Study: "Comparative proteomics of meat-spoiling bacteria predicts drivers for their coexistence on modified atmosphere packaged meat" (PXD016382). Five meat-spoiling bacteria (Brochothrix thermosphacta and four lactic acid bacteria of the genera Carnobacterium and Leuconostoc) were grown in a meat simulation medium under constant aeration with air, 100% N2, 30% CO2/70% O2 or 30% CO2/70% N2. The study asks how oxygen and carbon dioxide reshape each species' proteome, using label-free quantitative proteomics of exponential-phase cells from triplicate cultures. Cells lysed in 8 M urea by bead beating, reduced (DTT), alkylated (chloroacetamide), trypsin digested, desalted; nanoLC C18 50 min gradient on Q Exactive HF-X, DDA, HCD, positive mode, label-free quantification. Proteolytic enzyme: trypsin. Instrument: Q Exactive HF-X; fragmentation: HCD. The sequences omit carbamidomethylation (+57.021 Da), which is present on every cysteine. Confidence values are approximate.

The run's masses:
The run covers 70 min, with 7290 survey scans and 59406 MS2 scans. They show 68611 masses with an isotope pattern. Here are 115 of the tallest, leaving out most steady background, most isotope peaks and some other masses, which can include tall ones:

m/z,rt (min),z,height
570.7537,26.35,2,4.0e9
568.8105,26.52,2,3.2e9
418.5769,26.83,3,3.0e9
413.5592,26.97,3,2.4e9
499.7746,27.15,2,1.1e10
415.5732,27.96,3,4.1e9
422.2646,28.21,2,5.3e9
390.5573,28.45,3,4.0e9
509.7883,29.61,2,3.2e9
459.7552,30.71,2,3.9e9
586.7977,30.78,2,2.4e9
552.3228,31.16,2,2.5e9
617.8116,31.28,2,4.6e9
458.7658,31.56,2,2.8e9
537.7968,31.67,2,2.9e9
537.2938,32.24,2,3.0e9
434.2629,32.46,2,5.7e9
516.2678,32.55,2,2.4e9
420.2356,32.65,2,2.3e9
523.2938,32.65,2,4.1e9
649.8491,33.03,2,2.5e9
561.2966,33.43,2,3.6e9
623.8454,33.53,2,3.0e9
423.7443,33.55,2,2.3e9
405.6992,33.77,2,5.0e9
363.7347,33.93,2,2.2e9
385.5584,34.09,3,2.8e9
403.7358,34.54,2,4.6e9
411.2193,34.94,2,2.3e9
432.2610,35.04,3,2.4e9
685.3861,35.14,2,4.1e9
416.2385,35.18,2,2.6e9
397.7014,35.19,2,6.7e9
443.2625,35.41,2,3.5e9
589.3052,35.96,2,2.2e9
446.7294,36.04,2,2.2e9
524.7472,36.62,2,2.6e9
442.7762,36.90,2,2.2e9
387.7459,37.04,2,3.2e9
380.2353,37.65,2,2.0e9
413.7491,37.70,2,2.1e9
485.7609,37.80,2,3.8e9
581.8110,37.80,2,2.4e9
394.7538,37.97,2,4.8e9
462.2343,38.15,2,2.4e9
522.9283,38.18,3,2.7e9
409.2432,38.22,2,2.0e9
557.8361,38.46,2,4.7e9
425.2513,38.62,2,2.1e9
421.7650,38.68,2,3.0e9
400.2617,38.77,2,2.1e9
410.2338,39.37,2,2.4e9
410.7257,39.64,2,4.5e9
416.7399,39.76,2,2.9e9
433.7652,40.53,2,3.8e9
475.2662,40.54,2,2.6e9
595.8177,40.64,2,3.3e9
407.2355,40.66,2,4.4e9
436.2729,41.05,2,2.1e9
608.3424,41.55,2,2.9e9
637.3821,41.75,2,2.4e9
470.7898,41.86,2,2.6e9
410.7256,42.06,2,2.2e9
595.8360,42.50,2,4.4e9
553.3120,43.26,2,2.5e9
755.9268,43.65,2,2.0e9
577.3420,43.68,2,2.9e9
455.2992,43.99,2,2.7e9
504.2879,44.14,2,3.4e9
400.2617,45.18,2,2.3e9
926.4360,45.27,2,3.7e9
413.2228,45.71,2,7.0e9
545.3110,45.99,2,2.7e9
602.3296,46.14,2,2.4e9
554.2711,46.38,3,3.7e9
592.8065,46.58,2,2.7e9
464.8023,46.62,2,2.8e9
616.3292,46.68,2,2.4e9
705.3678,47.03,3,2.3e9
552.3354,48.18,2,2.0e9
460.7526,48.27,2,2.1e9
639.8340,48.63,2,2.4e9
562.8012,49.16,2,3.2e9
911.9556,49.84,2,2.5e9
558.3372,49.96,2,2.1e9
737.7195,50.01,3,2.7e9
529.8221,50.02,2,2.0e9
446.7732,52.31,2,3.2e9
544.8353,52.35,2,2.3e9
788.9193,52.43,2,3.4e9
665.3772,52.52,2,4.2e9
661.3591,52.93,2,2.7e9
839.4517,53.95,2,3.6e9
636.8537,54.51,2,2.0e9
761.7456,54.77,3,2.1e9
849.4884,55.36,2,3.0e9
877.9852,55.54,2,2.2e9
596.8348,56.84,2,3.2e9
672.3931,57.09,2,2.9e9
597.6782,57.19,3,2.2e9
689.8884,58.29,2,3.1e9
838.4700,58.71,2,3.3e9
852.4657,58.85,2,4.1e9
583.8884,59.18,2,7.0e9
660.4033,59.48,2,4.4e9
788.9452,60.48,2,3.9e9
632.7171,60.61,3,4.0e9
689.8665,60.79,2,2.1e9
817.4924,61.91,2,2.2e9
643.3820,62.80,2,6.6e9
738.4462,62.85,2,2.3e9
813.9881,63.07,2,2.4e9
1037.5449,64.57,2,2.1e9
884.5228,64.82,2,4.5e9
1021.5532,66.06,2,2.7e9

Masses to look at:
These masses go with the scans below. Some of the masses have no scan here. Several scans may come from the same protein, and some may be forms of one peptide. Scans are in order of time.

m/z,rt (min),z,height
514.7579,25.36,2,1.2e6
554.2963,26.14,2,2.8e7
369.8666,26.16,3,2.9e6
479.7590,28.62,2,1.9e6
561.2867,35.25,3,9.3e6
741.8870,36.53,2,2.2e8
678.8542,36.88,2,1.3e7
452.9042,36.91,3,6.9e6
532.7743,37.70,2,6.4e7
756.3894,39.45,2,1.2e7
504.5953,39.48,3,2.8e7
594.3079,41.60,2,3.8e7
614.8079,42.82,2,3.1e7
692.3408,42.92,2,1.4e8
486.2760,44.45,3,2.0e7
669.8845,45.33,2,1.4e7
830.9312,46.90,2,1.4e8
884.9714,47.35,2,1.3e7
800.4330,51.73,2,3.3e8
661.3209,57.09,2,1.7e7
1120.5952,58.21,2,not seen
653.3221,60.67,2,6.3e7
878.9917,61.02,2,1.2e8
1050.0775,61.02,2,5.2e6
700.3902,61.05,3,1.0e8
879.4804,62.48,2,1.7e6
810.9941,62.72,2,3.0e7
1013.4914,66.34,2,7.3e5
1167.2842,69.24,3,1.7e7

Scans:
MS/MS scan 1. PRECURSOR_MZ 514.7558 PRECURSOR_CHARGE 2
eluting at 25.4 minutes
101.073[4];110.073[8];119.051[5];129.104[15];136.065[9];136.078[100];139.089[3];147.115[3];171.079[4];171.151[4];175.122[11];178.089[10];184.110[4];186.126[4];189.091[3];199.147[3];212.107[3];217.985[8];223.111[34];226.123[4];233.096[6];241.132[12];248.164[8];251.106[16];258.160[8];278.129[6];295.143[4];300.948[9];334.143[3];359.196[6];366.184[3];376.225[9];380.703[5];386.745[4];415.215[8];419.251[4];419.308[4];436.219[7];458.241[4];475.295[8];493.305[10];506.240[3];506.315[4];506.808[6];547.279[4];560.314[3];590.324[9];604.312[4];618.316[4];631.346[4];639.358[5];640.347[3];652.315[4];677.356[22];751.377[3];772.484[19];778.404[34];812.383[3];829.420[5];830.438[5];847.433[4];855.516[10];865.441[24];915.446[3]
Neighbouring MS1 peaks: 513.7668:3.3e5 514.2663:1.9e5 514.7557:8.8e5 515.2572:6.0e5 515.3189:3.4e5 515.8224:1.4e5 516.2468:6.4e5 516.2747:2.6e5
Sequence: YSTSDVQTK (0.99)
Source protein: Alanine--tRNA ligase (alaS, A0A1D2KAI1)
Peak assignments: 101.073 = Imm-Q, 129.104 = y1-H2O, 136.078 = Imm-Y, 147.115 = y1, 171.079 = internal ST-H2O, 189.091 = internal ST, 223.111 = a2, 233.096 = b2-H2O, 248.164 = y2, 251.106 = b2, 334.143 = b3-H2O, 359.196 = y3-NH3, 376.225 = y3, 380.703 = y7-H2O++, 475.295 = y4, 506.240 = prec-NH3++, 590.324 = y5, 677.356 = y6, 778.404 = y7, 847.433 = y8-H2O, 865.441 = y8

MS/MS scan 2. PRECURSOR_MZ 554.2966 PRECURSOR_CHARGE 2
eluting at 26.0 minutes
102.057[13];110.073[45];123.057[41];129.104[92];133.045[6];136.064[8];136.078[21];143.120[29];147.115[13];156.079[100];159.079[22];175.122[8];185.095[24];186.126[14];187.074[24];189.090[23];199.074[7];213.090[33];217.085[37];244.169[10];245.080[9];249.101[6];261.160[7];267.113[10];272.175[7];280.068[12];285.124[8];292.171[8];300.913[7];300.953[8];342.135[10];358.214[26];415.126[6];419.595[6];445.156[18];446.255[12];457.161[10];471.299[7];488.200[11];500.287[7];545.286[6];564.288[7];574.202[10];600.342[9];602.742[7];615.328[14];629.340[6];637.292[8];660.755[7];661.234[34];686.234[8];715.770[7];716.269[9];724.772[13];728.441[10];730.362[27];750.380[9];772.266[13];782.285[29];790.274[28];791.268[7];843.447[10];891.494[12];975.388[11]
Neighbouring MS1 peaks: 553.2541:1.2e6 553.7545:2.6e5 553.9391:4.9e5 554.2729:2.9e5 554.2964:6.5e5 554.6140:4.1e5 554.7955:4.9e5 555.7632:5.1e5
Sequence: SEYKELPNK (0.99)
Source protein: Alanine--tRNA ligase (alaS, A0A1D2KAI1)
Peak assignments: 102.057 = Imm-E, 129.104 = y1-H2O, 136.078 = Imm-Y, 147.115 = y1, 189.090 = a2, 199.074 = b2-H2O, 217.085 = b2, 261.160 = y2, 358.214 = y3, 446.255 = y7++, 471.299 = y4, 545.286 = prec-H2O++, 600.342 = y5, 637.292 = b5, 728.441 = y6, 750.380 = b6

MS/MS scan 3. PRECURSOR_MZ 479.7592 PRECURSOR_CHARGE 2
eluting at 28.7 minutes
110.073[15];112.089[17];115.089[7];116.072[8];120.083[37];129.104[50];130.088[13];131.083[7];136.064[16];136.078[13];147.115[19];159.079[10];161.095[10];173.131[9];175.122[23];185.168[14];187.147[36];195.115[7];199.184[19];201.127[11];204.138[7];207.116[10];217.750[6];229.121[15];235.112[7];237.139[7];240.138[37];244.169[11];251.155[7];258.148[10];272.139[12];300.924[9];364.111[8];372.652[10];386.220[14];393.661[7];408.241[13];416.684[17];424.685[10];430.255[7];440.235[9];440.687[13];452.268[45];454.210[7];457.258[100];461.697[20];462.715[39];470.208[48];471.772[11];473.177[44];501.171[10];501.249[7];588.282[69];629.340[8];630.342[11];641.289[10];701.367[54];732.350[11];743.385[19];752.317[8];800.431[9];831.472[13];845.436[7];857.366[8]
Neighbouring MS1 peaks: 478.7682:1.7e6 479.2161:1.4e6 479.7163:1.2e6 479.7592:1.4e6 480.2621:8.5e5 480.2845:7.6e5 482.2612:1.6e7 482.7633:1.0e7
Sequence: GTVISDNPR (0.99)
Source protein: Alanine--tRNA ligase (alaS, A0A1D2KAI1)
Peak assignments: 112.089 = Imm-R-NH3, 131.083 = a2, 159.079 = b2, 175.122 = y1, 240.138 = b3-H2O, 258.148 = b3, 386.220 = y3, 501.249 = y4, 588.282 = y5, 701.367 = y6, 800.431 = y7

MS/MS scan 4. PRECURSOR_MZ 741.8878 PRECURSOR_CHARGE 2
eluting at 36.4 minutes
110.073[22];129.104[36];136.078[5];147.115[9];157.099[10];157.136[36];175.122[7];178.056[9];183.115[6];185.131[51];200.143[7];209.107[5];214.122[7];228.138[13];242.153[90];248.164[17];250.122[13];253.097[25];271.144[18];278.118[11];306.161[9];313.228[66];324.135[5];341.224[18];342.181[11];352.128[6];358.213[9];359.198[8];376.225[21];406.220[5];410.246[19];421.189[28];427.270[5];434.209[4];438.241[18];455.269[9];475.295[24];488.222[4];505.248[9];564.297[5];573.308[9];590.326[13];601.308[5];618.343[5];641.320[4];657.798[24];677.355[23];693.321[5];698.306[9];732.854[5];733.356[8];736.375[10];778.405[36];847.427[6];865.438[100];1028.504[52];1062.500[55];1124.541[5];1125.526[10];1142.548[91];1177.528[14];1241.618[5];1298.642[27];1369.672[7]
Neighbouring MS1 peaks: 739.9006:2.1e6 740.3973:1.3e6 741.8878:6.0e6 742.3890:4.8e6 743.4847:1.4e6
Compared with scan 1, this peptide measures about 454.26 Da heavier. The peaks in common include scan 1's y1, y2, y3, y4, y5, y6, y7 and y8.
Sequence: IAGVNYSTSDVQTK (0.99)
Source protein: Alanine--tRNA ligase (alaS, A0A1D2KAI1)
Peak assignments: 129.104 = y1-H2O, 136.078 = Imm-Y, 147.115 = y1, 157.099 = internal GV, 157.136 = a2, 185.131 = b2, 200.143 = internal VQ-CO, 214.122 = internal VN, 228.138 = internal VQ, 242.153 = b3, 248.164 = y2, 250.122 = internal NY-CO, 271.144 = internal GVN, 278.118 = internal NY, 313.228 = a4, 341.224 = b4, 342.181 = internal AGVN, 358.213 = y3-H2O, 359.198 = y3-NH3, 376.225 = y3, 427.270 = a5, 434.209 = internal GVNY, 438.241 = b5-NH3, 455.269 = b5, 475.295 = y4, 590.326 = y5, 601.308 = b6-NH3, 677.355 = y6, 778.405 = y7, 847.427 = y8-H2O, 865.438 = y8, 1028.504 = y9, 1124.541 = y10-H2O, 1125.526 = y10-NH3, 1142.548 = y10, 1241.618 = y11, 1298.642 = y12, 1369.672 = y13

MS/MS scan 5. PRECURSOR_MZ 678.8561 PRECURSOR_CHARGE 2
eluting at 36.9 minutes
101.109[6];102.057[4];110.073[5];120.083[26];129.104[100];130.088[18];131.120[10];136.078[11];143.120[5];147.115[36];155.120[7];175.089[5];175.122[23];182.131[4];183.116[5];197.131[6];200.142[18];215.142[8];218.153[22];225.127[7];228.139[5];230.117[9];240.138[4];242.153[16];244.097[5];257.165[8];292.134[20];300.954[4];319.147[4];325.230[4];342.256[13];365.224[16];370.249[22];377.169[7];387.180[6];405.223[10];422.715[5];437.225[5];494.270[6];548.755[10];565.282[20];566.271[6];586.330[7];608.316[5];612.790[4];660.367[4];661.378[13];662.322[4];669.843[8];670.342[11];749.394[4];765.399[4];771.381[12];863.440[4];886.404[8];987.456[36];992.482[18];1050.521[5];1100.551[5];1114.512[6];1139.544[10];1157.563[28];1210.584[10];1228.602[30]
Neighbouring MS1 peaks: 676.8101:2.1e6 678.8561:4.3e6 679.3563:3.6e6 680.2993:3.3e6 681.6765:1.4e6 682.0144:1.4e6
Sequence: KAGITDYNEFAK (0.99)
Source protein: Putative transaldolase (BTBSAS_120033, A0A2X0QHE5)
Peak assignments: 101.109 = a1, 102.057 = Imm-E, 120.083 = Imm-F, 129.104 = y1-H2O, 130.088 = y1-NH3, 136.078 = Imm-Y, 147.115 = y1, 182.131 = b2-H2O, 183.116 = b2-NH3, 197.131 = internal IT-H2O, 200.142 = b2, 215.142 = internal IT, 218.153 = y2, 240.138 = b3-NH3, 242.153 = internal AGI, 244.097 = internal NE, 257.165 = b3, 342.256 = a4, 365.224 = y3, 370.249 = b4, 494.270 = y4, 586.330 = b6, 608.316 = y5, 669.843 = prec-H2O++, 670.342 = prec-NH3++, 749.394 = b7, 771.381 = y6, 863.440 = b8, 886.404 = y7, 987.456 = y8, 992.482 = b9, 1100.551 = y9, 1139.544 = b10, 1157.563 = y10, 1210.584 = b11, 1228.602 = y11

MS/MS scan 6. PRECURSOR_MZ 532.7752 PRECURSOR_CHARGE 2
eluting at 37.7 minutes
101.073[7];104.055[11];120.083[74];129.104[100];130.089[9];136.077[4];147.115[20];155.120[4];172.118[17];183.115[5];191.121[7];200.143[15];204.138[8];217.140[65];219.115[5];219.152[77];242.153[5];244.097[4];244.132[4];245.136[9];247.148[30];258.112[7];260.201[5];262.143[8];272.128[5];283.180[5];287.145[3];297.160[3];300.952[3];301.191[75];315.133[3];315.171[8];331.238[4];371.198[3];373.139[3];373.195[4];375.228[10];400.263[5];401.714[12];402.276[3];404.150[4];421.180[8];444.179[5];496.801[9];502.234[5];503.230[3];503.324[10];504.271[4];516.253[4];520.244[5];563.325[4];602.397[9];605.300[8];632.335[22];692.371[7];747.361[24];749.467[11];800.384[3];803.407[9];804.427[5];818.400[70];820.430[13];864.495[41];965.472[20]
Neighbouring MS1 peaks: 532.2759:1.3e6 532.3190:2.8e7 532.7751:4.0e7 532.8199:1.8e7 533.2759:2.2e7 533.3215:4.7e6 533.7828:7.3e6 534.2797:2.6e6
Sequence: VFADGAELDK (0.99)
Source protein: Putative transaldolase (BTBSAS_120033, A0A2X0QHE5)
Peak assignments: 120.083 = Imm-F, 129.104 = y1-H2O, 130.089 = y1-NH3, 147.115 = y1, 191.121 = internal FA-CO, 219.115 = internal FA, 219.152 = a2, 244.097 = internal ADG, 244.132 = y2-H2O, 247.148 = b2, 258.112 = internal GAE, 262.143 = y2, 315.133 = internal ADGA, 371.198 = internal GAEL, 373.139 = internal DGAE, 375.228 = y3, 504.271 = y4, 632.335 = y6, 747.361 = y7, 800.384 = y8-H2O, 803.407 = b8, 818.400 = y8, 965.472 = y9
Apparently also in the isolation window: AKDFVTAAIK (2+, m/z 532.32): 200.143 = b2, 260.201 = y2, 315.171 = b3, 331.238 = y3, 402.276 = y4, 503.324 = y5, 602.397 = y6, 749.467 = y7, 864.495 = y8

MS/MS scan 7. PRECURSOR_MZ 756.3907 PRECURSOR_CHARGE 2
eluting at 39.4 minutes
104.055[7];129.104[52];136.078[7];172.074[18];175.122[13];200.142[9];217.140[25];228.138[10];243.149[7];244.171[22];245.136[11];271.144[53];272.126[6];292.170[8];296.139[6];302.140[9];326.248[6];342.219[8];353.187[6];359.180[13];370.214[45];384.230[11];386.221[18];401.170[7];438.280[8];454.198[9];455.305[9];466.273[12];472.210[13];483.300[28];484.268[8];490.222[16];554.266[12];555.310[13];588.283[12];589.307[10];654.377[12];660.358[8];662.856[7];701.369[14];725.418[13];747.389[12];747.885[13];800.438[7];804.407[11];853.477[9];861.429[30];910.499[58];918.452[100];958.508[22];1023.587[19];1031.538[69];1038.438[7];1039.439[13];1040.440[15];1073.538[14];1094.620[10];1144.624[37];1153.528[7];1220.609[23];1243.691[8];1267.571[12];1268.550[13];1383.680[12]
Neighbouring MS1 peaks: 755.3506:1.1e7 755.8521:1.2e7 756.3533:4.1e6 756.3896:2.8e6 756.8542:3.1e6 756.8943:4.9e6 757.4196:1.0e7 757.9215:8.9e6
Relative to scan 3, the neutral mass is about 553.26 Da heavier. Shared peaks include that scan's y1, y3, y5, y6 and y7.
Sequence: KYFDGTVISDNPR (0.90)
Source protein: Alanine--tRNA ligase (alaS, A0A1D2KAI1)
Peak assignments: 136.078 = Imm-Y, 175.122 = y1, 292.170 = b2, 386.221 = y3, 554.266 = b4, 588.283 = y5, 701.369 = y6, 747.389 = prec-H2O++, 747.885 = prec-H2O++ iso1, 800.438 = y7, 958.508 = y9, 1073.538 = y10, 1220.609 = y11, 1383.680 = y12

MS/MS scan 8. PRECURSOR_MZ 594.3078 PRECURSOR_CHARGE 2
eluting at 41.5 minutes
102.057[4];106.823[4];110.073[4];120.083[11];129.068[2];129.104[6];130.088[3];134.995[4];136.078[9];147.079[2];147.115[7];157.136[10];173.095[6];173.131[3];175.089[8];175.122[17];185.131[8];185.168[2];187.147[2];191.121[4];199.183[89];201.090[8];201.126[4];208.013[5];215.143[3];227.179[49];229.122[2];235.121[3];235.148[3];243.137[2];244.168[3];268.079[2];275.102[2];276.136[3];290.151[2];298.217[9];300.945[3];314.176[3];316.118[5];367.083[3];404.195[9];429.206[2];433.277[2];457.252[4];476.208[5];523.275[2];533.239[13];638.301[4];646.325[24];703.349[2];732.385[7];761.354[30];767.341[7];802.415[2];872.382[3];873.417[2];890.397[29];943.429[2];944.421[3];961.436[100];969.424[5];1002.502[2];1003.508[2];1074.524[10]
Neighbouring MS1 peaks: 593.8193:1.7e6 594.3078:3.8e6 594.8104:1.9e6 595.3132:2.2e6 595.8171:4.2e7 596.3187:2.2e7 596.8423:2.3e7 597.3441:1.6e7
Sequence: LLAEDLENDR (0.99)
Source protein: Alanine--tRNA ligase (alaS, A0A1D2KAI1)
Peak assignments: 102.057 = Imm-E, 157.136 = internal LA-CO, 173.095 = internal AE-CO, 175.122 = y1, 185.131 = internal LA, 199.183 = a2, 201.090 = internal AE, 201.126 = internal DL-CO, 215.143 = internal LE-CO, 227.179 = b2, 229.122 = internal DL, 243.137 = internal LE, 290.151 = y2, 298.217 = b3, 314.176 = internal LAE, 316.118 = internal AED, 404.195 = y3, 429.206 = internal LAED, 533.239 = y4, 646.325 = y5, 761.354 = y6, 872.382 = y7-H2O, 890.397 = y7, 943.429 = y8-H2O, 961.436 = y8, 1074.524 = y9

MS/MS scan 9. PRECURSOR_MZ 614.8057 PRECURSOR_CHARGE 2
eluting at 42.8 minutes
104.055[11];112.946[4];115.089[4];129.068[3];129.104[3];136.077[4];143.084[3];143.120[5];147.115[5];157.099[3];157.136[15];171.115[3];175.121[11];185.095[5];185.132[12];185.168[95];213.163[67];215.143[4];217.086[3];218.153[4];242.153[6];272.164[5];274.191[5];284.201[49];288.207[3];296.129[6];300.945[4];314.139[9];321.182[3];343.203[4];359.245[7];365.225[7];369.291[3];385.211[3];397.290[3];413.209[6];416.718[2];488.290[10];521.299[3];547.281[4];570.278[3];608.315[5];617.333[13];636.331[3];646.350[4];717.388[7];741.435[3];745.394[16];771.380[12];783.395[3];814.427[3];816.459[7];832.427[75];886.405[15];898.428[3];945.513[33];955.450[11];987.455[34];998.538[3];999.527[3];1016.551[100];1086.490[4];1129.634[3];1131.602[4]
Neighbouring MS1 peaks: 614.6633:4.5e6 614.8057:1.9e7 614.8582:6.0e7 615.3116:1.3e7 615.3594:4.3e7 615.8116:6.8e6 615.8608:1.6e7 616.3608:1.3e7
Against scan 5, the neutral mass is about 128.10 Da lighter. The peaks in common include that scan's y1, y2, y3, y5, y6, y7 and y8. Moved by the same mass: that scan's b3 to 129.068 (b2 here), b4 to 242.153 (b3 here).
Sequence: AGITDYNEFAK (0.90)
Source protein: Putative transaldolase (BTBSAS_120033, A0A2X0QHE5)
Peak assignments: 129.068 = b2, 129.104 = y1-H2O, 136.077 = Imm-Y, 147.115 = y1, 218.153 = y2, 242.153 = b3, 343.203 = b4, 365.225 = y3, 570.278 = y10-H2O++, 608.315 = y5, 771.380 = y6, 886.405 = y7, 987.455 = y8

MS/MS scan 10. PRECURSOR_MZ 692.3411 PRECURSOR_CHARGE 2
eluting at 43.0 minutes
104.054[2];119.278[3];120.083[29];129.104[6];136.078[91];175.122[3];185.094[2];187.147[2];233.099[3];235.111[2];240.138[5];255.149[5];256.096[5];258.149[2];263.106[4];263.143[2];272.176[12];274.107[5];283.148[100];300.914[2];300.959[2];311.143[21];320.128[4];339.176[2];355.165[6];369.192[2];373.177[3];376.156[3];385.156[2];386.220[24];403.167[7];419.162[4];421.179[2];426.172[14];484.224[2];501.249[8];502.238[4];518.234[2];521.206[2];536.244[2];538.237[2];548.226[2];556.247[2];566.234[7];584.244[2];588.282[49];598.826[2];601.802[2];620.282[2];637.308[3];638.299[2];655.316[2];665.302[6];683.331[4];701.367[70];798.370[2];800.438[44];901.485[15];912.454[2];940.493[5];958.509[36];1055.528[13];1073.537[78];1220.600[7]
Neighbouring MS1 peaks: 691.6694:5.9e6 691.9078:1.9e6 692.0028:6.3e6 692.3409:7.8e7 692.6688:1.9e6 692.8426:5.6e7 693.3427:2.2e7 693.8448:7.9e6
Compared with scan 7, this peptide measures about 128.10 Da lighter. Shared peaks include that scan's y1, y3, y5, y6, y7, y9, y10 and y11. Moved by the same mass: scan 7's b4 to 426.172 (b3 here).
Sequence: YFDGTVISDNPR (0.99)
Source protein: Alanine--tRNA ligase (alaS, A0A1D2KAI1)
Peak assignments: 120.083 = Imm-F, 136.078 = Imm-Y, 175.122 = y1, 235.111 = internal FD-CO, 240.138 = internal GTV-H2O, 255.149 = y2-NH3, 256.096 = internal DGT-H2O, 258.149 = internal GTV, 263.106 = internal FD, 272.176 = y2, 274.107 = internal DGT, 283.148 = a2, 311.143 = b2, 320.128 = internal FDG, 369.192 = y3-NH3, 373.177 = internal DGTV, 386.220 = y3, 421.179 = internal FDGT, 426.172 = b3, 484.224 = y4-NH3, 501.249 = y4, 556.247 = a5, 566.234 = b5-H2O, 584.244 = b5, 588.282 = y5, 601.802 = y11-H2O++, 665.302 = b6-H2O, 683.331 = prec-H2O++, 701.367 = y6, 800.438 = y7, 901.485 = y8, 940.493 = y9-H2O, 958.509 = y9, 1055.528 = y10-H2O, 1073.537 = y10, 1220.600 = y11

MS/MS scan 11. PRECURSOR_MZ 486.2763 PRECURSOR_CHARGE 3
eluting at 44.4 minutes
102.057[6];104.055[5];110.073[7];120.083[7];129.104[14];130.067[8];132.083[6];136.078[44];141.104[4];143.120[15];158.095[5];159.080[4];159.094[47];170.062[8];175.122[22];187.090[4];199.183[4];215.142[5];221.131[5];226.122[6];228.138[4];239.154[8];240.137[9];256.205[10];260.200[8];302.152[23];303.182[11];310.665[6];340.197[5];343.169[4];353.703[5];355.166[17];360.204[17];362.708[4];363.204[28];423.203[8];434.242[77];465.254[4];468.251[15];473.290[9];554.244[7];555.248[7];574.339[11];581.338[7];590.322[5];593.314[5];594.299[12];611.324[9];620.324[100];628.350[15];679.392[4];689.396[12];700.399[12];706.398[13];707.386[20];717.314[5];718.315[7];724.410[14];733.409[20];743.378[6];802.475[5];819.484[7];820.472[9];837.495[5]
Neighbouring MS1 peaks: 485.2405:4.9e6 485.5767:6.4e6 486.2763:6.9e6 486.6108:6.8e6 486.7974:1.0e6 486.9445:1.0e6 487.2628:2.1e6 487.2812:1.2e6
Sequence: QKPGAELLWASTR (0.99)
Source protein: Putative transaldolase (BTBSAS_120033, A0A2X0QHE5)
Peak assignments: 102.057 = Imm-E, 120.083 = b2-H2O++, 158.095 = y1-NH3, 159.080 = internal AS, 159.094 = Imm-W, 175.122 = y1, 226.122 = internal PGA, 239.154 = b2-H2O, 240.137 = b2-NH3, 302.152 = y5-NH3++, 310.665 = y5++, 353.703 = b7-H2O++, 355.166 = internal PGAE, 362.708 = b7++, 363.204 = y3, 434.242 = y4, 465.254 = b5-NH3, 468.251 = internal PGAEL, 581.338 = internal PGAELL, 593.314 = b6-H2O, 594.299 = b6-NH3, 611.324 = b6, 620.324 = y5, 706.398 = b7-H2O, 707.386 = b7-NH3, 724.410 = b7, 733.409 = y6, 819.484 = b8-H2O, 820.472 = b8-NH3, 837.495 = b8

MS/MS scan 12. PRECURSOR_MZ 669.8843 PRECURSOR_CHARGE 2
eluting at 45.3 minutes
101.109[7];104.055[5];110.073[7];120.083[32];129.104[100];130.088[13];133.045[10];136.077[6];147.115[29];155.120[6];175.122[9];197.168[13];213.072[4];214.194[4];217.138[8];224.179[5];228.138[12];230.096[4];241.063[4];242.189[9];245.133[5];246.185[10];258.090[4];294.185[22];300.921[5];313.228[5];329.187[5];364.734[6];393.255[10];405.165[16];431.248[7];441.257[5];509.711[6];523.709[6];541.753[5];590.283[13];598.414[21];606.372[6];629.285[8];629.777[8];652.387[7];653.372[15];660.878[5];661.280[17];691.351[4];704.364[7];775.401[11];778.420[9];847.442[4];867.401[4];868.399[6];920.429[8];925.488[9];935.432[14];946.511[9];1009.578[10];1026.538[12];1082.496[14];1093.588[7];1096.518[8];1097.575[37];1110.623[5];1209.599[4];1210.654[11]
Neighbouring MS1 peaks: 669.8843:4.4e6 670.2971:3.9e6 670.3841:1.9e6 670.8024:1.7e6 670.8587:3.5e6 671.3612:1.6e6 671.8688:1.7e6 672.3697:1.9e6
Sequence: KIATFGDNVFVK (0.99)
Source protein: Putative transaldolase (BTBSAS_120033, A0A2X0QHE5)
Peak assignments: 101.109 = a1, 120.083 = Imm-F, 129.104 = y1-H2O, 130.088 = y1-NH3, 147.115 = y1, 214.194 = a2, 224.179 = b2-H2O, 242.189 = b2, 246.185 = y2, 313.228 = b3, 393.255 = y3, 606.372 = y5, 660.878 = prec-H2O++, 704.364 = y6-NH3, 778.420 = y7, 847.442 = b8, 925.488 = y8, 946.511 = b9, 1026.538 = y9, 1093.588 = b10, 1097.575 = y10, 1210.654 = y11

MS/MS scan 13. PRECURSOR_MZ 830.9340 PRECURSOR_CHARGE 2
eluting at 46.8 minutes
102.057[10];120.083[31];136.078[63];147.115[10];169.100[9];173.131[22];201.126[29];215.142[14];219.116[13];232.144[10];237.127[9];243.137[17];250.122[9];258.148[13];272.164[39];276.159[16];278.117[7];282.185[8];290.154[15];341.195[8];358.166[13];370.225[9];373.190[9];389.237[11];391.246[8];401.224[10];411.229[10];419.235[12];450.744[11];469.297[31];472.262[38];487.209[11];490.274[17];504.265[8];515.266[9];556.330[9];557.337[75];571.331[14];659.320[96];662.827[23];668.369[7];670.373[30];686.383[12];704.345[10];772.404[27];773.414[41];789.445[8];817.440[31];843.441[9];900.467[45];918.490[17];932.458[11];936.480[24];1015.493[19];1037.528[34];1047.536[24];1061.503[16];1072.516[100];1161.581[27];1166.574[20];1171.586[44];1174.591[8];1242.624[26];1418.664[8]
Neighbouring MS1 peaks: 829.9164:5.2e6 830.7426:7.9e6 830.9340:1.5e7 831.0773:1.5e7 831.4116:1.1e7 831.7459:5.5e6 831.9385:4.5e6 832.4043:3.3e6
Sequence: TVAFAVGDGALPSNEGR (0.99)
Source protein: Alanine--tRNA ligase (alaS, A0A1D2KAI1)
Peak assignments: 102.057 = Imm-E, 120.083 = Imm-F, 173.131 = a2, 201.126 = b2, 219.116 = internal AF, 232.144 = y2, 272.164 = b3, 282.185 = internal ALP, 290.154 = internal AFA, 401.224 = b4-H2O, 419.235 = b4, 472.262 = b5-H2O, 490.274 = b5, 571.331 = b6-H2O, 659.320 = y6, 772.404 = y7, 843.441 = y8, 900.467 = y9, 1015.493 = y10, 1072.516 = y11, 1171.586 = y12, 1242.624 = y13
Apparently also in the isolation window: IEDELEDLAEYHGK (2+, m/z 830.90): 147.115 = y1, 243.137 = b2, 341.195 = y3, 358.166 = b3, 487.209 = b4, 504.265 = y4, 704.345 = y6, 932.458 = y8, 1061.503 = y9, 1174.591 = y10, 1418.664 = y12

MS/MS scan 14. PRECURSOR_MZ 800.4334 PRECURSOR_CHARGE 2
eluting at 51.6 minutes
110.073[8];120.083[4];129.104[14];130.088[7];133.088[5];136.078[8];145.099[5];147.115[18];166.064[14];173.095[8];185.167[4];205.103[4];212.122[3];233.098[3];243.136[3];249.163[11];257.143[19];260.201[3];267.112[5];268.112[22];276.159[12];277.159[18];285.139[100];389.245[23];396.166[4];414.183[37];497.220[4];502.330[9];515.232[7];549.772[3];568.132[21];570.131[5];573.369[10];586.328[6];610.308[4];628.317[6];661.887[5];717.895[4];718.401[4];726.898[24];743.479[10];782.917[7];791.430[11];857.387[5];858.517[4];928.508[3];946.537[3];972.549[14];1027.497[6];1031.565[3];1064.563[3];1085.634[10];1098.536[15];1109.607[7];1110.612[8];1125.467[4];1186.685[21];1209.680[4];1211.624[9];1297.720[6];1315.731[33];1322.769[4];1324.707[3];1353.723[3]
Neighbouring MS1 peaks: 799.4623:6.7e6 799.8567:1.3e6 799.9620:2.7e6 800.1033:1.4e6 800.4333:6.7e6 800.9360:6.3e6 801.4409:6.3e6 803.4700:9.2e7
Sequence: FHETLNDGLAILEK (0.99)
Source protein: Alanine--tRNA ligase (alaS, A0A1D2KAI1)
Peak assignments: 110.073 = Imm-H, 120.083 = Imm-F, 129.104 = y1-H2O, 130.088 = y1-NH3, 147.115 = y1, 243.136 = internal LE, 257.143 = a2, 267.112 = internal HE, 276.159 = y2, 285.139 = b2, 389.245 = y3, 414.183 = b3, 497.220 = b4-H2O, 502.330 = y4, 515.232 = b4, 549.772 = b10++, 573.369 = y5, 610.308 = b5-H2O, 628.317 = b5, 717.895 = y13-H2O++, 718.401 = y13-H2O++ iso1, 726.898 = y13++, 743.479 = y7, 791.430 = prec-H2O++, 857.387 = b7, 972.549 = y9, 1027.497 = b9, 1085.634 = y10, 1098.536 = b10, 1186.685 = y11, 1211.624 = b11, 1297.720 = y12-H2O, 1315.731 = y12, 1324.707 = b12

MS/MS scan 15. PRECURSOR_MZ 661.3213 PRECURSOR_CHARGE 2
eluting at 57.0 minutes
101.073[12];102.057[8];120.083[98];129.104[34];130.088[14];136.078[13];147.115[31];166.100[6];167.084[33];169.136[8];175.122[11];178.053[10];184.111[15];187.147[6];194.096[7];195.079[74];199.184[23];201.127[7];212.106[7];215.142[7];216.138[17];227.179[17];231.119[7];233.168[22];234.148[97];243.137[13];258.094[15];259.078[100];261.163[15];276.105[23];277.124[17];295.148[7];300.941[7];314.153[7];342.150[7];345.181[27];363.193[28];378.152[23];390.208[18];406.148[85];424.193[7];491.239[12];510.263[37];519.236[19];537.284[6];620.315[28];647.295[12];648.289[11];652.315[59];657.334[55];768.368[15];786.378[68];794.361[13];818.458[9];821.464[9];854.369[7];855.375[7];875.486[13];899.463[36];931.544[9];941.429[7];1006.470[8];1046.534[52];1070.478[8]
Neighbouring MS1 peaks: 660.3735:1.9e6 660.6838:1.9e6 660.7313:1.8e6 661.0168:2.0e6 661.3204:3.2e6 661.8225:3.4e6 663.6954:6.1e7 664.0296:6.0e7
Sequence: QM(ox)FLEFFESK (0.99)
Source protein: Alanine--tRNA ligase (alaS, A0A1D2KAI1)
Peak assignments: 101.073 = a1, 102.057 = Imm-E, 120.083 = Imm-F, 129.104 = y1-H2O, 130.088 = y1-NH3, 147.115 = y1, 212.106 = b2-CH4SO, 215.142 = internal LE-CO, 216.138 = y2-H2O, 233.168 = internal FL-CO, 234.148 = y2, 243.137 = internal LE, 258.094 = b2-H2O, 259.078 = b2-NH3, 261.163 = internal FL, 276.105 = b2, 277.124 = internal EF, 295.148 = internal FF, 345.181 = y3-H2O, 363.193 = y3, 390.208 = internal FLE, 406.148 = b3-NH3, 424.193 = internal EFF, 510.263 = y4, 519.236 = b4-NH3, 647.295 = b5-H2O, 652.315 = prec-H2O++, 657.334 = y5, 768.368 = y6-H2O, 786.378 = y6, 794.361 = b6-H2O, 899.463 = y7, 941.429 = b7-H2O, 1046.534 = y8, 1070.478 = b8-H2O

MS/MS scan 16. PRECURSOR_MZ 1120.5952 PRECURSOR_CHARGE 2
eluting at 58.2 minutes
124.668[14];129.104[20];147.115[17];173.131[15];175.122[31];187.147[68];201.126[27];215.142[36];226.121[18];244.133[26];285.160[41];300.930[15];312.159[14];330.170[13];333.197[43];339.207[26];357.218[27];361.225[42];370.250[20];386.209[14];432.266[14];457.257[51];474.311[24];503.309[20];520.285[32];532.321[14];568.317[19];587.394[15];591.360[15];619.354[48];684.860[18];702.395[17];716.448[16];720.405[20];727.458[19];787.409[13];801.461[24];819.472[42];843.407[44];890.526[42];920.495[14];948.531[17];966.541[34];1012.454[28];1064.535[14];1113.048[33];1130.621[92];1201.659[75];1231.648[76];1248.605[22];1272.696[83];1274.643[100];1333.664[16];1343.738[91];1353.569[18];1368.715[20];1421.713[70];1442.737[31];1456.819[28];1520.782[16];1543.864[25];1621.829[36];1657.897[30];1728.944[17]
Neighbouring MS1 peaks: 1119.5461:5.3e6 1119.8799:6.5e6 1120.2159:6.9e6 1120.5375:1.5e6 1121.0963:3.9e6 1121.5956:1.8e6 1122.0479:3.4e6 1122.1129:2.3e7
Sequence: DKLYVTVFPEDTESIAVWK (0.99)
Source protein: Alanine--tRNA ligase (alaS, A0A1D2KAI1)
Peak assignments: 129.104 = y1-H2O, 147.115 = y1, 226.121 = b2-H2O, 244.133 = b2, 312.159 = internal ESI-H2O, 330.170 = internal ESI, 333.197 = y2, 339.207 = b3-H2O, 357.218 = b3, 432.266 = y3, 503.309 = y4, 520.285 = b4, 591.360 = a5, 619.354 = b5, 702.395 = b6-H2O, 720.405 = b6, 801.461 = b7-H2O, 819.472 = b7, 948.531 = b8-H2O, 966.541 = b8, 1274.643 = y11, 1421.713 = y12, 1520.782 = y13, 1621.829 = y14

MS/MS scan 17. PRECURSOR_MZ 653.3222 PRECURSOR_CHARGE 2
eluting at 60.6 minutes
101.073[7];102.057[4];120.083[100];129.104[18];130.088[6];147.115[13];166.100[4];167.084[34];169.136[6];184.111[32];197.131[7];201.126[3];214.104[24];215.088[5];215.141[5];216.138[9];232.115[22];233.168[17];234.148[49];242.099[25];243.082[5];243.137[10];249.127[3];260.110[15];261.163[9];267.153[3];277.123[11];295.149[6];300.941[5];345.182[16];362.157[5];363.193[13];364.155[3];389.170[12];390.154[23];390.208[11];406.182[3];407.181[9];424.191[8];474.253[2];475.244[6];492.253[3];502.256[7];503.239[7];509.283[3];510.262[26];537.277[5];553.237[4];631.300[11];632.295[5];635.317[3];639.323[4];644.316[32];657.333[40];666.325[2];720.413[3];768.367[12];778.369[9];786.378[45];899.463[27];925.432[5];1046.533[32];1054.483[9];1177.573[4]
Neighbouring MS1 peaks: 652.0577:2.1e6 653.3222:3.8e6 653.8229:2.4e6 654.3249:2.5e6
Relative to scan 15, this peptide measures about 16.00 Da lighter. Recurring here: scan 15's y1, y2, y3, y4, y5, y6, y7 and y8. Moved by the same mass: that scan's b2 to 260.110.
Sequence: QMFLEFFESK (0.99)
Source protein: Alanine--tRNA ligase (alaS, A0A1D2KAI1)
Peak assignments: 101.073 = a1, 102.057 = Imm-E, 120.083 = Imm-F, 129.104 = y1-H2O, 130.088 = y1-NH3, 147.115 = y1, 215.141 = internal LE-CO, 216.138 = y2-H2O, 232.115 = a2, 233.168 = internal FL-CO, 234.148 = y2, 242.099 = b2-H2O, 243.082 = b2-NH3, 243.137 = internal LE, 249.127 = internal EF-CO, 260.110 = b2, 261.163 = internal FL, 267.153 = internal FF-CO, 277.123 = internal EF, 295.149 = internal FF, 345.182 = y3-H2O, 363.193 = y3, 364.155 = internal FES, 389.170 = b3-H2O, 390.154 = b3-NH3, 390.208 = internal FLE, 406.182 = internal EFF-H2O, 407.181 = b3, 424.191 = internal EFF, 492.253 = y4-H2O, 502.256 = b4-H2O, 503.239 = b4-NH3, 510.262 = y4, 537.277 = internal FLEF, 553.237 = internal EFFE, 631.300 = b5-H2O, 639.323 = y5-H2O, 644.316 = prec-H2O++, 657.333 = y5, 768.367 = y6-H2O, 778.369 = b6-H2O, 786.378 = y6, 899.463 = y7, 925.432 = b7-H2O, 1046.533 = y8, 1054.483 = b8-H2O, 1177.573 = y9

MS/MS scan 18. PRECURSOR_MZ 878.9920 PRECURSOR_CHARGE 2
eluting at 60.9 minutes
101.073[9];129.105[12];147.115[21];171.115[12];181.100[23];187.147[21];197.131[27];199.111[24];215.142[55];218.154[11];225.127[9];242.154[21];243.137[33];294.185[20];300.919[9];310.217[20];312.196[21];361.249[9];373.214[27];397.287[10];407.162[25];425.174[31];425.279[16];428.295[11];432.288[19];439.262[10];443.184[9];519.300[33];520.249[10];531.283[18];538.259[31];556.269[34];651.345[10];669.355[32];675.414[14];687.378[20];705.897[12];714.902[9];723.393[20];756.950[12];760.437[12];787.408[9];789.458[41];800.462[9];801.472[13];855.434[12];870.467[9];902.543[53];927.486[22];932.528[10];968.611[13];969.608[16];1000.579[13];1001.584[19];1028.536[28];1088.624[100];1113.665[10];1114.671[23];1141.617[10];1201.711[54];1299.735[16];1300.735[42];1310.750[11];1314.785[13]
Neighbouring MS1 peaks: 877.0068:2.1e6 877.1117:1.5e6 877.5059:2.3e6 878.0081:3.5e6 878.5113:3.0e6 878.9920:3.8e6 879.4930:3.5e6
Sequence: EDPTLLWINSGVATLK (0.99)
Source protein: Alanine--tRNA ligase (alaS, A0A1D2KAI1)
Peak assignments: 129.105 = y1-H2O, 147.115 = y1, 294.185 = internal PTL-H2O, 312.196 = internal PTL, 361.249 = y3, 425.174 = b4-H2O, 425.279 = internal PTLL, 432.288 = y4, 443.184 = b4, 538.259 = b5-H2O, 556.269 = b5, 651.345 = b6-H2O, 669.355 = b6, 675.414 = y7, 756.950 = y14++, 789.458 = y8, 855.434 = b7, 902.543 = y9, 1088.624 = y10, 1201.711 = y11, 1314.785 = y12

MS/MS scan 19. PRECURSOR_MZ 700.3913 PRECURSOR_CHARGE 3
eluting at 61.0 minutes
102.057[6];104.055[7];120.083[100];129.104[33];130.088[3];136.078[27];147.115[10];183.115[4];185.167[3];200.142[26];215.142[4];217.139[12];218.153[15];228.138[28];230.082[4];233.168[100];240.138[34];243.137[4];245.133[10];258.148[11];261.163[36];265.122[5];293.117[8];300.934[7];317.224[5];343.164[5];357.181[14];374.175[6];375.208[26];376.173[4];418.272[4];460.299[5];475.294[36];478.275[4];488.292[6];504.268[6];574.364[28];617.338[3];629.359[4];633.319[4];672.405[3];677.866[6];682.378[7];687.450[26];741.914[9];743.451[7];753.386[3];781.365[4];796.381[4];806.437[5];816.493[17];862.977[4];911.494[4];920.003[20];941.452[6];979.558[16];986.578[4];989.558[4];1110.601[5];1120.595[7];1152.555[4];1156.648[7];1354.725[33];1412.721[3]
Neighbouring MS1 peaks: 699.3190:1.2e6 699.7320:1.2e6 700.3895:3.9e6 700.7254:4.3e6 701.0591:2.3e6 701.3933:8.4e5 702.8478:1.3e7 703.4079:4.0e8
Sequence: FLNIEKPFMYELVGTVAK (0.99)
Source protein: Alanine--tRNA ligase (alaS, A0A1D2KAI1)
Peak assignments: 102.057 = Imm-E, 104.055 = Imm-M, 120.083 = Imm-F, 129.104 = y1-H2O, 130.088 = y1-NH3, 136.078 = Imm-Y, 147.115 = y1, 200.142 = y2-H2O, 215.142 = internal IE-CO, 218.153 = y2, 228.138 = internal LN, 233.168 = a2, 240.138 = internal EK-H2O, 243.137 = internal IE, 245.133 = internal PF, 258.148 = internal EK, 261.163 = b2, 265.122 = internal YE-CO, 293.117 = internal YE, 317.224 = y3, 357.181 = internal NIE, 375.208 = b3, 376.173 = internal PFM, 418.272 = y4, 460.299 = a4, 475.294 = y5, 488.292 = b4, 504.268 = internal KPFM, 574.364 = y6, 617.338 = b5, 677.866 = y12++, 687.450 = y7, 741.914 = y13++, 781.365 = internal PFMYEL, 806.437 = y14++, 816.493 = y8, 862.977 = y15++, 911.494 = y16-NH3++, 920.003 = y16++, 979.558 = y9, 989.558 = b8, 1110.601 = y10, 1120.595 = b9, 1354.725 = y12, 1412.721 = b11

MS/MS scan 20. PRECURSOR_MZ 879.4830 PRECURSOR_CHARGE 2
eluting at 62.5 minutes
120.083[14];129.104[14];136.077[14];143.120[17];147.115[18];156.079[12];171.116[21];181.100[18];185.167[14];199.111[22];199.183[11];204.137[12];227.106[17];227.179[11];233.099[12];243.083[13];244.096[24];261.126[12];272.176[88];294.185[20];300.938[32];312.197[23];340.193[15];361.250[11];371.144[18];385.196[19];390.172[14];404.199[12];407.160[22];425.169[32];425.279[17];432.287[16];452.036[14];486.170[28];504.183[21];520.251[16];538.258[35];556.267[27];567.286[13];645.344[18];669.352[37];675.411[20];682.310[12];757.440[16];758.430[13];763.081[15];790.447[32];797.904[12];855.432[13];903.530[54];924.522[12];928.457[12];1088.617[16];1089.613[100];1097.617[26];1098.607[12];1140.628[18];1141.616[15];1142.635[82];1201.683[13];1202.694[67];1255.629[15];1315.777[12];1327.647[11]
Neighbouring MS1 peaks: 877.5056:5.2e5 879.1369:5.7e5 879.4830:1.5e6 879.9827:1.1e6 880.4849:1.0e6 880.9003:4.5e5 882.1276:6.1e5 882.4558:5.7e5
Relative to scan 18, this peptide measures about 0.98 Da heavier. The peaks in common include scan 18's b5, b6, b7, y1, y3, y4 and y7. Moved by the same mass: that scan's y8 to 790.447, y9 to 903.530, y10 to 1089.613, y11 to 1202.694, y12 to 1315.777.
Sequence: EDPTLLWIN(deam)SGVATLK (0.99)
Source protein: Alanine--tRNA ligase (alaS, A0A1D2KAI1)
Peak assignments: 129.104 = y1-H2O, 147.115 = y1, 294.185 = internal PTL-H2O, 312.197 = internal PTL, 361.250 = y3, 425.169 = b4-H2O, 425.279 = internal PTLL, 432.287 = y4, 538.258 = b5-H2O, 556.267 = b5, 669.352 = b6, 675.411 = y7, 757.440 = y14++, 790.447 = y8, 855.432 = b7, 903.530 = y9, 1089.613 = y10, 1202.694 = y11, 1315.777 = y12

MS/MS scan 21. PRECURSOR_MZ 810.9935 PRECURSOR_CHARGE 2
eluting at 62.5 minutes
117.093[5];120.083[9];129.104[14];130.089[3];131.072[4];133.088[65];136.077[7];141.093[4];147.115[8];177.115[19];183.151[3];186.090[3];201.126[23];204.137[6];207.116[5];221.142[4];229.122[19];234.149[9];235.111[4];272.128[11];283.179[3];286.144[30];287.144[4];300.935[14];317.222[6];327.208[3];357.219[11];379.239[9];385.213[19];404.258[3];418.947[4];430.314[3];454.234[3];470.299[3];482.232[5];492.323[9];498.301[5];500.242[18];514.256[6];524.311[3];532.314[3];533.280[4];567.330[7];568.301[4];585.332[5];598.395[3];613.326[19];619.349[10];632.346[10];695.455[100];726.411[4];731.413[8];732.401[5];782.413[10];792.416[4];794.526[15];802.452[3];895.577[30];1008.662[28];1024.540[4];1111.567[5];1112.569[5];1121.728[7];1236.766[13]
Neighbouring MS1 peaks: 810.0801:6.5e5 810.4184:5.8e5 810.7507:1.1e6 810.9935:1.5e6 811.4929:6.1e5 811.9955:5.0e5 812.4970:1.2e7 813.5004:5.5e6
Sequence: DIGVDIITVPPAIIGK (0.99)
Source protein: Putative transaldolase (BTBSAS_120033, A0A2X0QHE5)
Peak assignments: 129.104 = y1-H2O, 130.089 = y1-NH3, 147.115 = y1, 201.126 = a2, 204.137 = y2, 229.122 = b2, 272.128 = internal GVD, 286.144 = b3, 317.222 = y3, 357.219 = a4, 379.239 = internal PPAI, 385.213 = b4, 430.314 = y4, 482.232 = b5-H2O, 492.323 = internal PPAII, 500.242 = b5, 585.332 = a6, 598.395 = y6, 613.326 = b6, 695.455 = y7, 726.411 = b7, 794.526 = y8, 895.577 = y9, 1008.662 = y10, 1236.766 = y12
Apparently also in the isolation window: KFDAAVVANADNTSELYSQAVSK (3+, m/z 810.08): 234.149 = y2, 404.258 = y4, 532.314 = y5, 533.280 = b5, 619.349 = y6, 632.346 = b6, 731.413 = b7, 782.413 = y7, 802.452 = b8, 1024.540 = y9

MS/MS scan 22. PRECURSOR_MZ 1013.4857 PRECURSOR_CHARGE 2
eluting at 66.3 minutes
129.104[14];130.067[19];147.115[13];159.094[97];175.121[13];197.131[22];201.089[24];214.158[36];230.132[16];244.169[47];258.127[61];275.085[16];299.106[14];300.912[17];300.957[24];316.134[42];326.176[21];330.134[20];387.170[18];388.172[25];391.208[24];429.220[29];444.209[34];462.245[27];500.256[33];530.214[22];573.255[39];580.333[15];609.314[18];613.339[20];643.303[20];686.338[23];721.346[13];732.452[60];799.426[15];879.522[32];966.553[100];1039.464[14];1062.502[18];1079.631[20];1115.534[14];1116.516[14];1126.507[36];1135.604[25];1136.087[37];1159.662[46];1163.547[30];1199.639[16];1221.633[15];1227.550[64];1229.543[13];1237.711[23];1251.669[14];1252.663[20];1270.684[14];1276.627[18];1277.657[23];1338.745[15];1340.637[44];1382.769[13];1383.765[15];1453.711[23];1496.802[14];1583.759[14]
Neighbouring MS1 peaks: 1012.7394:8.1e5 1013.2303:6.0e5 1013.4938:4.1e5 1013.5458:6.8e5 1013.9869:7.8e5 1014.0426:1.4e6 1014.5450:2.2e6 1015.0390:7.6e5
Sequence: WAWELLTSDEWFAM(ox)PK (0.99)
Source protein: Alanine--tRNA ligase (alaS, A0A1D2KAI1)
Peak assignments: 129.104 = y1-H2O, 147.115 = y1, 159.094 = Imm-W, 230.132 = a2, 244.169 = y2, 258.127 = b2, 387.170 = internal AWE, 391.208 = y3, 429.220 = internal WEL, 444.209 = b3, 462.245 = y4, 500.256 = internal AWEL, 573.255 = b4, 609.314 = y5, 686.338 = b5, 799.426 = b6, 1039.464 = y8, 1062.502 = y9-CH4SO, 1126.507 = y9, 1163.547 = y10-CH4SO, 1227.550 = y10, 1340.637 = y11, 1453.711 = y12

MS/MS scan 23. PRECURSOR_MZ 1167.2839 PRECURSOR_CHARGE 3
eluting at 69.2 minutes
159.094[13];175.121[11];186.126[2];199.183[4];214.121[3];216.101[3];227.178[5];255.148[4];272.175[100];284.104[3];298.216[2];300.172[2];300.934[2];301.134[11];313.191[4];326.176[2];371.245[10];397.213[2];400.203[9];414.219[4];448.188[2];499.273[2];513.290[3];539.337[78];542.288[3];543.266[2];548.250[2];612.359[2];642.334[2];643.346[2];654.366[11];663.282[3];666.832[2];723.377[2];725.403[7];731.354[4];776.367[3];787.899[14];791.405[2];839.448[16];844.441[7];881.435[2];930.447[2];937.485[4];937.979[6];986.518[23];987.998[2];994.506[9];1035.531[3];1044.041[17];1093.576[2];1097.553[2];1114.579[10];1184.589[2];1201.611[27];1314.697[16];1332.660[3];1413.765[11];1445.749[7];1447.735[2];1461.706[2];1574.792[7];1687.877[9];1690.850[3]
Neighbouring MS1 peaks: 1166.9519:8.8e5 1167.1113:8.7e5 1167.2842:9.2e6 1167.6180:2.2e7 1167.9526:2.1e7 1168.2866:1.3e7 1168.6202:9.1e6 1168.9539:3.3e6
Compared with scan 8, this peptide measures about 2312.23 Da heavier. The peaks in common include scan 8's b2, b3 and y1.
Sequence: LLAEDLENDRYIEIWNVVLSQFNADPAVPR (0.99)
Source protein: Alanine--tRNA ligase (alaS, A0A1D2KAI1)
Peak assignments: 159.094 = Imm-W, 175.121 = y1, 186.126 = y3++, 199.183 = a2, 214.121 = internal NV, 216.101 = internal SQ, 227.178 = b2, 255.148 = y2-NH3, 272.175 = y2, 298.216 = b3, 301.134 = internal WN, 313.191 = internal NVV, 371.245 = y3, 400.203 = internal WNV, 414.219 = internal IWN, 448.188 = internal FNAD, 499.273 = internal WNVV, 513.290 = internal IWNV, 539.337 = y5, 542.288 = b5, 543.266 = internal EIWN, 654.366 = y6, 666.832 = b11++, 723.377 = b12++, 725.403 = y7, 787.899 = b13++, 839.448 = y8, 844.441 = b14++, 881.435 = b8-NH3, 937.485 = b15++, 937.979 = b15++ iso1, 986.518 = y9, 994.506 = b16++, 1035.531 = b17-NH3++, 1044.041 = b17++, 1093.576 = b18++, 1097.553 = y10-NH3, 1114.579 = y10, 1184.589 = y11-NH3, 1201.611 = y11, 1314.697 = y12, 1332.660 = b11, 1413.765 = y13, 1445.749 = b12, 1574.792 = b13, 1687.877 = b14

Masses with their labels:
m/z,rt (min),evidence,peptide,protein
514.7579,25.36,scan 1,YSTSDVQTK,alaS
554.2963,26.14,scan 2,SEYKELPNK,alaS
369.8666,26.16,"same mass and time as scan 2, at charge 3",SEYKELPNK,alaS
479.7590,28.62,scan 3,GTVISDNPR,alaS
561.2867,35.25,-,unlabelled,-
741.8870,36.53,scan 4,IAGVNYSTSDVQTK,alaS
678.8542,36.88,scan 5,KAGITDYNEFAK,Putative transaldolase (A0A2X0QHE5)
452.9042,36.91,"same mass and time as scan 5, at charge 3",KAGITDYNEFAK,Putative transaldolase (A0A2X0QHE5)
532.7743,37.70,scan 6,VFADGAELDK,Putative transaldolase (A0A2X0QHE5)
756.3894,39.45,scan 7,KYFDGTVISDNPR,alaS
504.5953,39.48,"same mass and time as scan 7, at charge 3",KYFDGTVISDNPR,alaS
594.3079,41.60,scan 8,LLAEDLENDR,alaS
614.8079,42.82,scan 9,AGITDYNEFAK,Putative transaldolase (A0A2X0QHE5)
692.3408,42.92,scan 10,YFDGTVISDNPR,alaS
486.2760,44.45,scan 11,QKPGAELLWASTR,Putative transaldolase (A0A2X0QHE5)
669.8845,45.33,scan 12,KIATFGDNVFVK,Putative transaldolase (A0A2X0QHE5)
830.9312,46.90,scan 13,TVAFAVGDGALPSNEGR,alaS
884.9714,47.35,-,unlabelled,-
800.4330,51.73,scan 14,FHETLNDGLAILEK,alaS
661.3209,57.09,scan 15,QM(ox)FLEFFESK,alaS
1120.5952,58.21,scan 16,DKLYVTVFPEDTESIAVWK,alaS
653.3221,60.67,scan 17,QMFLEFFESK,alaS
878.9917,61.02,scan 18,EDPTLLWINSGVATLK,alaS
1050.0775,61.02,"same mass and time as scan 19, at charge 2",FLNIEKPFMYELVGTVAK,alaS
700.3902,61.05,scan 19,FLNIEKPFMYELVGTVAK,alaS
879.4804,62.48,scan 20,EDPTLLWIN(deam)SGVATLK,alaS
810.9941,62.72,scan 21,DIGVDIITVPPAIIGK,Putative transaldolase (A0A2X0QHE5)
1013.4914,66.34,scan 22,WAWELLTSDEWFAM(ox)PK,alaS
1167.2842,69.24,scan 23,LLAEDLENDRYIEIWNVVLSQFNADPAVPR,alaS

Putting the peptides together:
- Scans 1, 2, 3, 4, 7, 8, 10, 13, 14, 15, 16, 17, 18, 19, 20, 22 and 23: 15 peptides of Alanine--tRNA ligase (alaS, A0A1D2KAI1). These scans cover residues 11-20, 34-62, 107-141, 188-226, 263-276, 288-304, 321-338 and 365-378 of its 881 residues.
- Scans 5, 6, 9, 11, 12 and 21: 6 peptides of Putative transaldolase (BTBSAS_120033, A0A2X0QHE5). These scans cover residues 7-16, 38-49, 78-89, 167-179 and 189-204 of its 235 residues.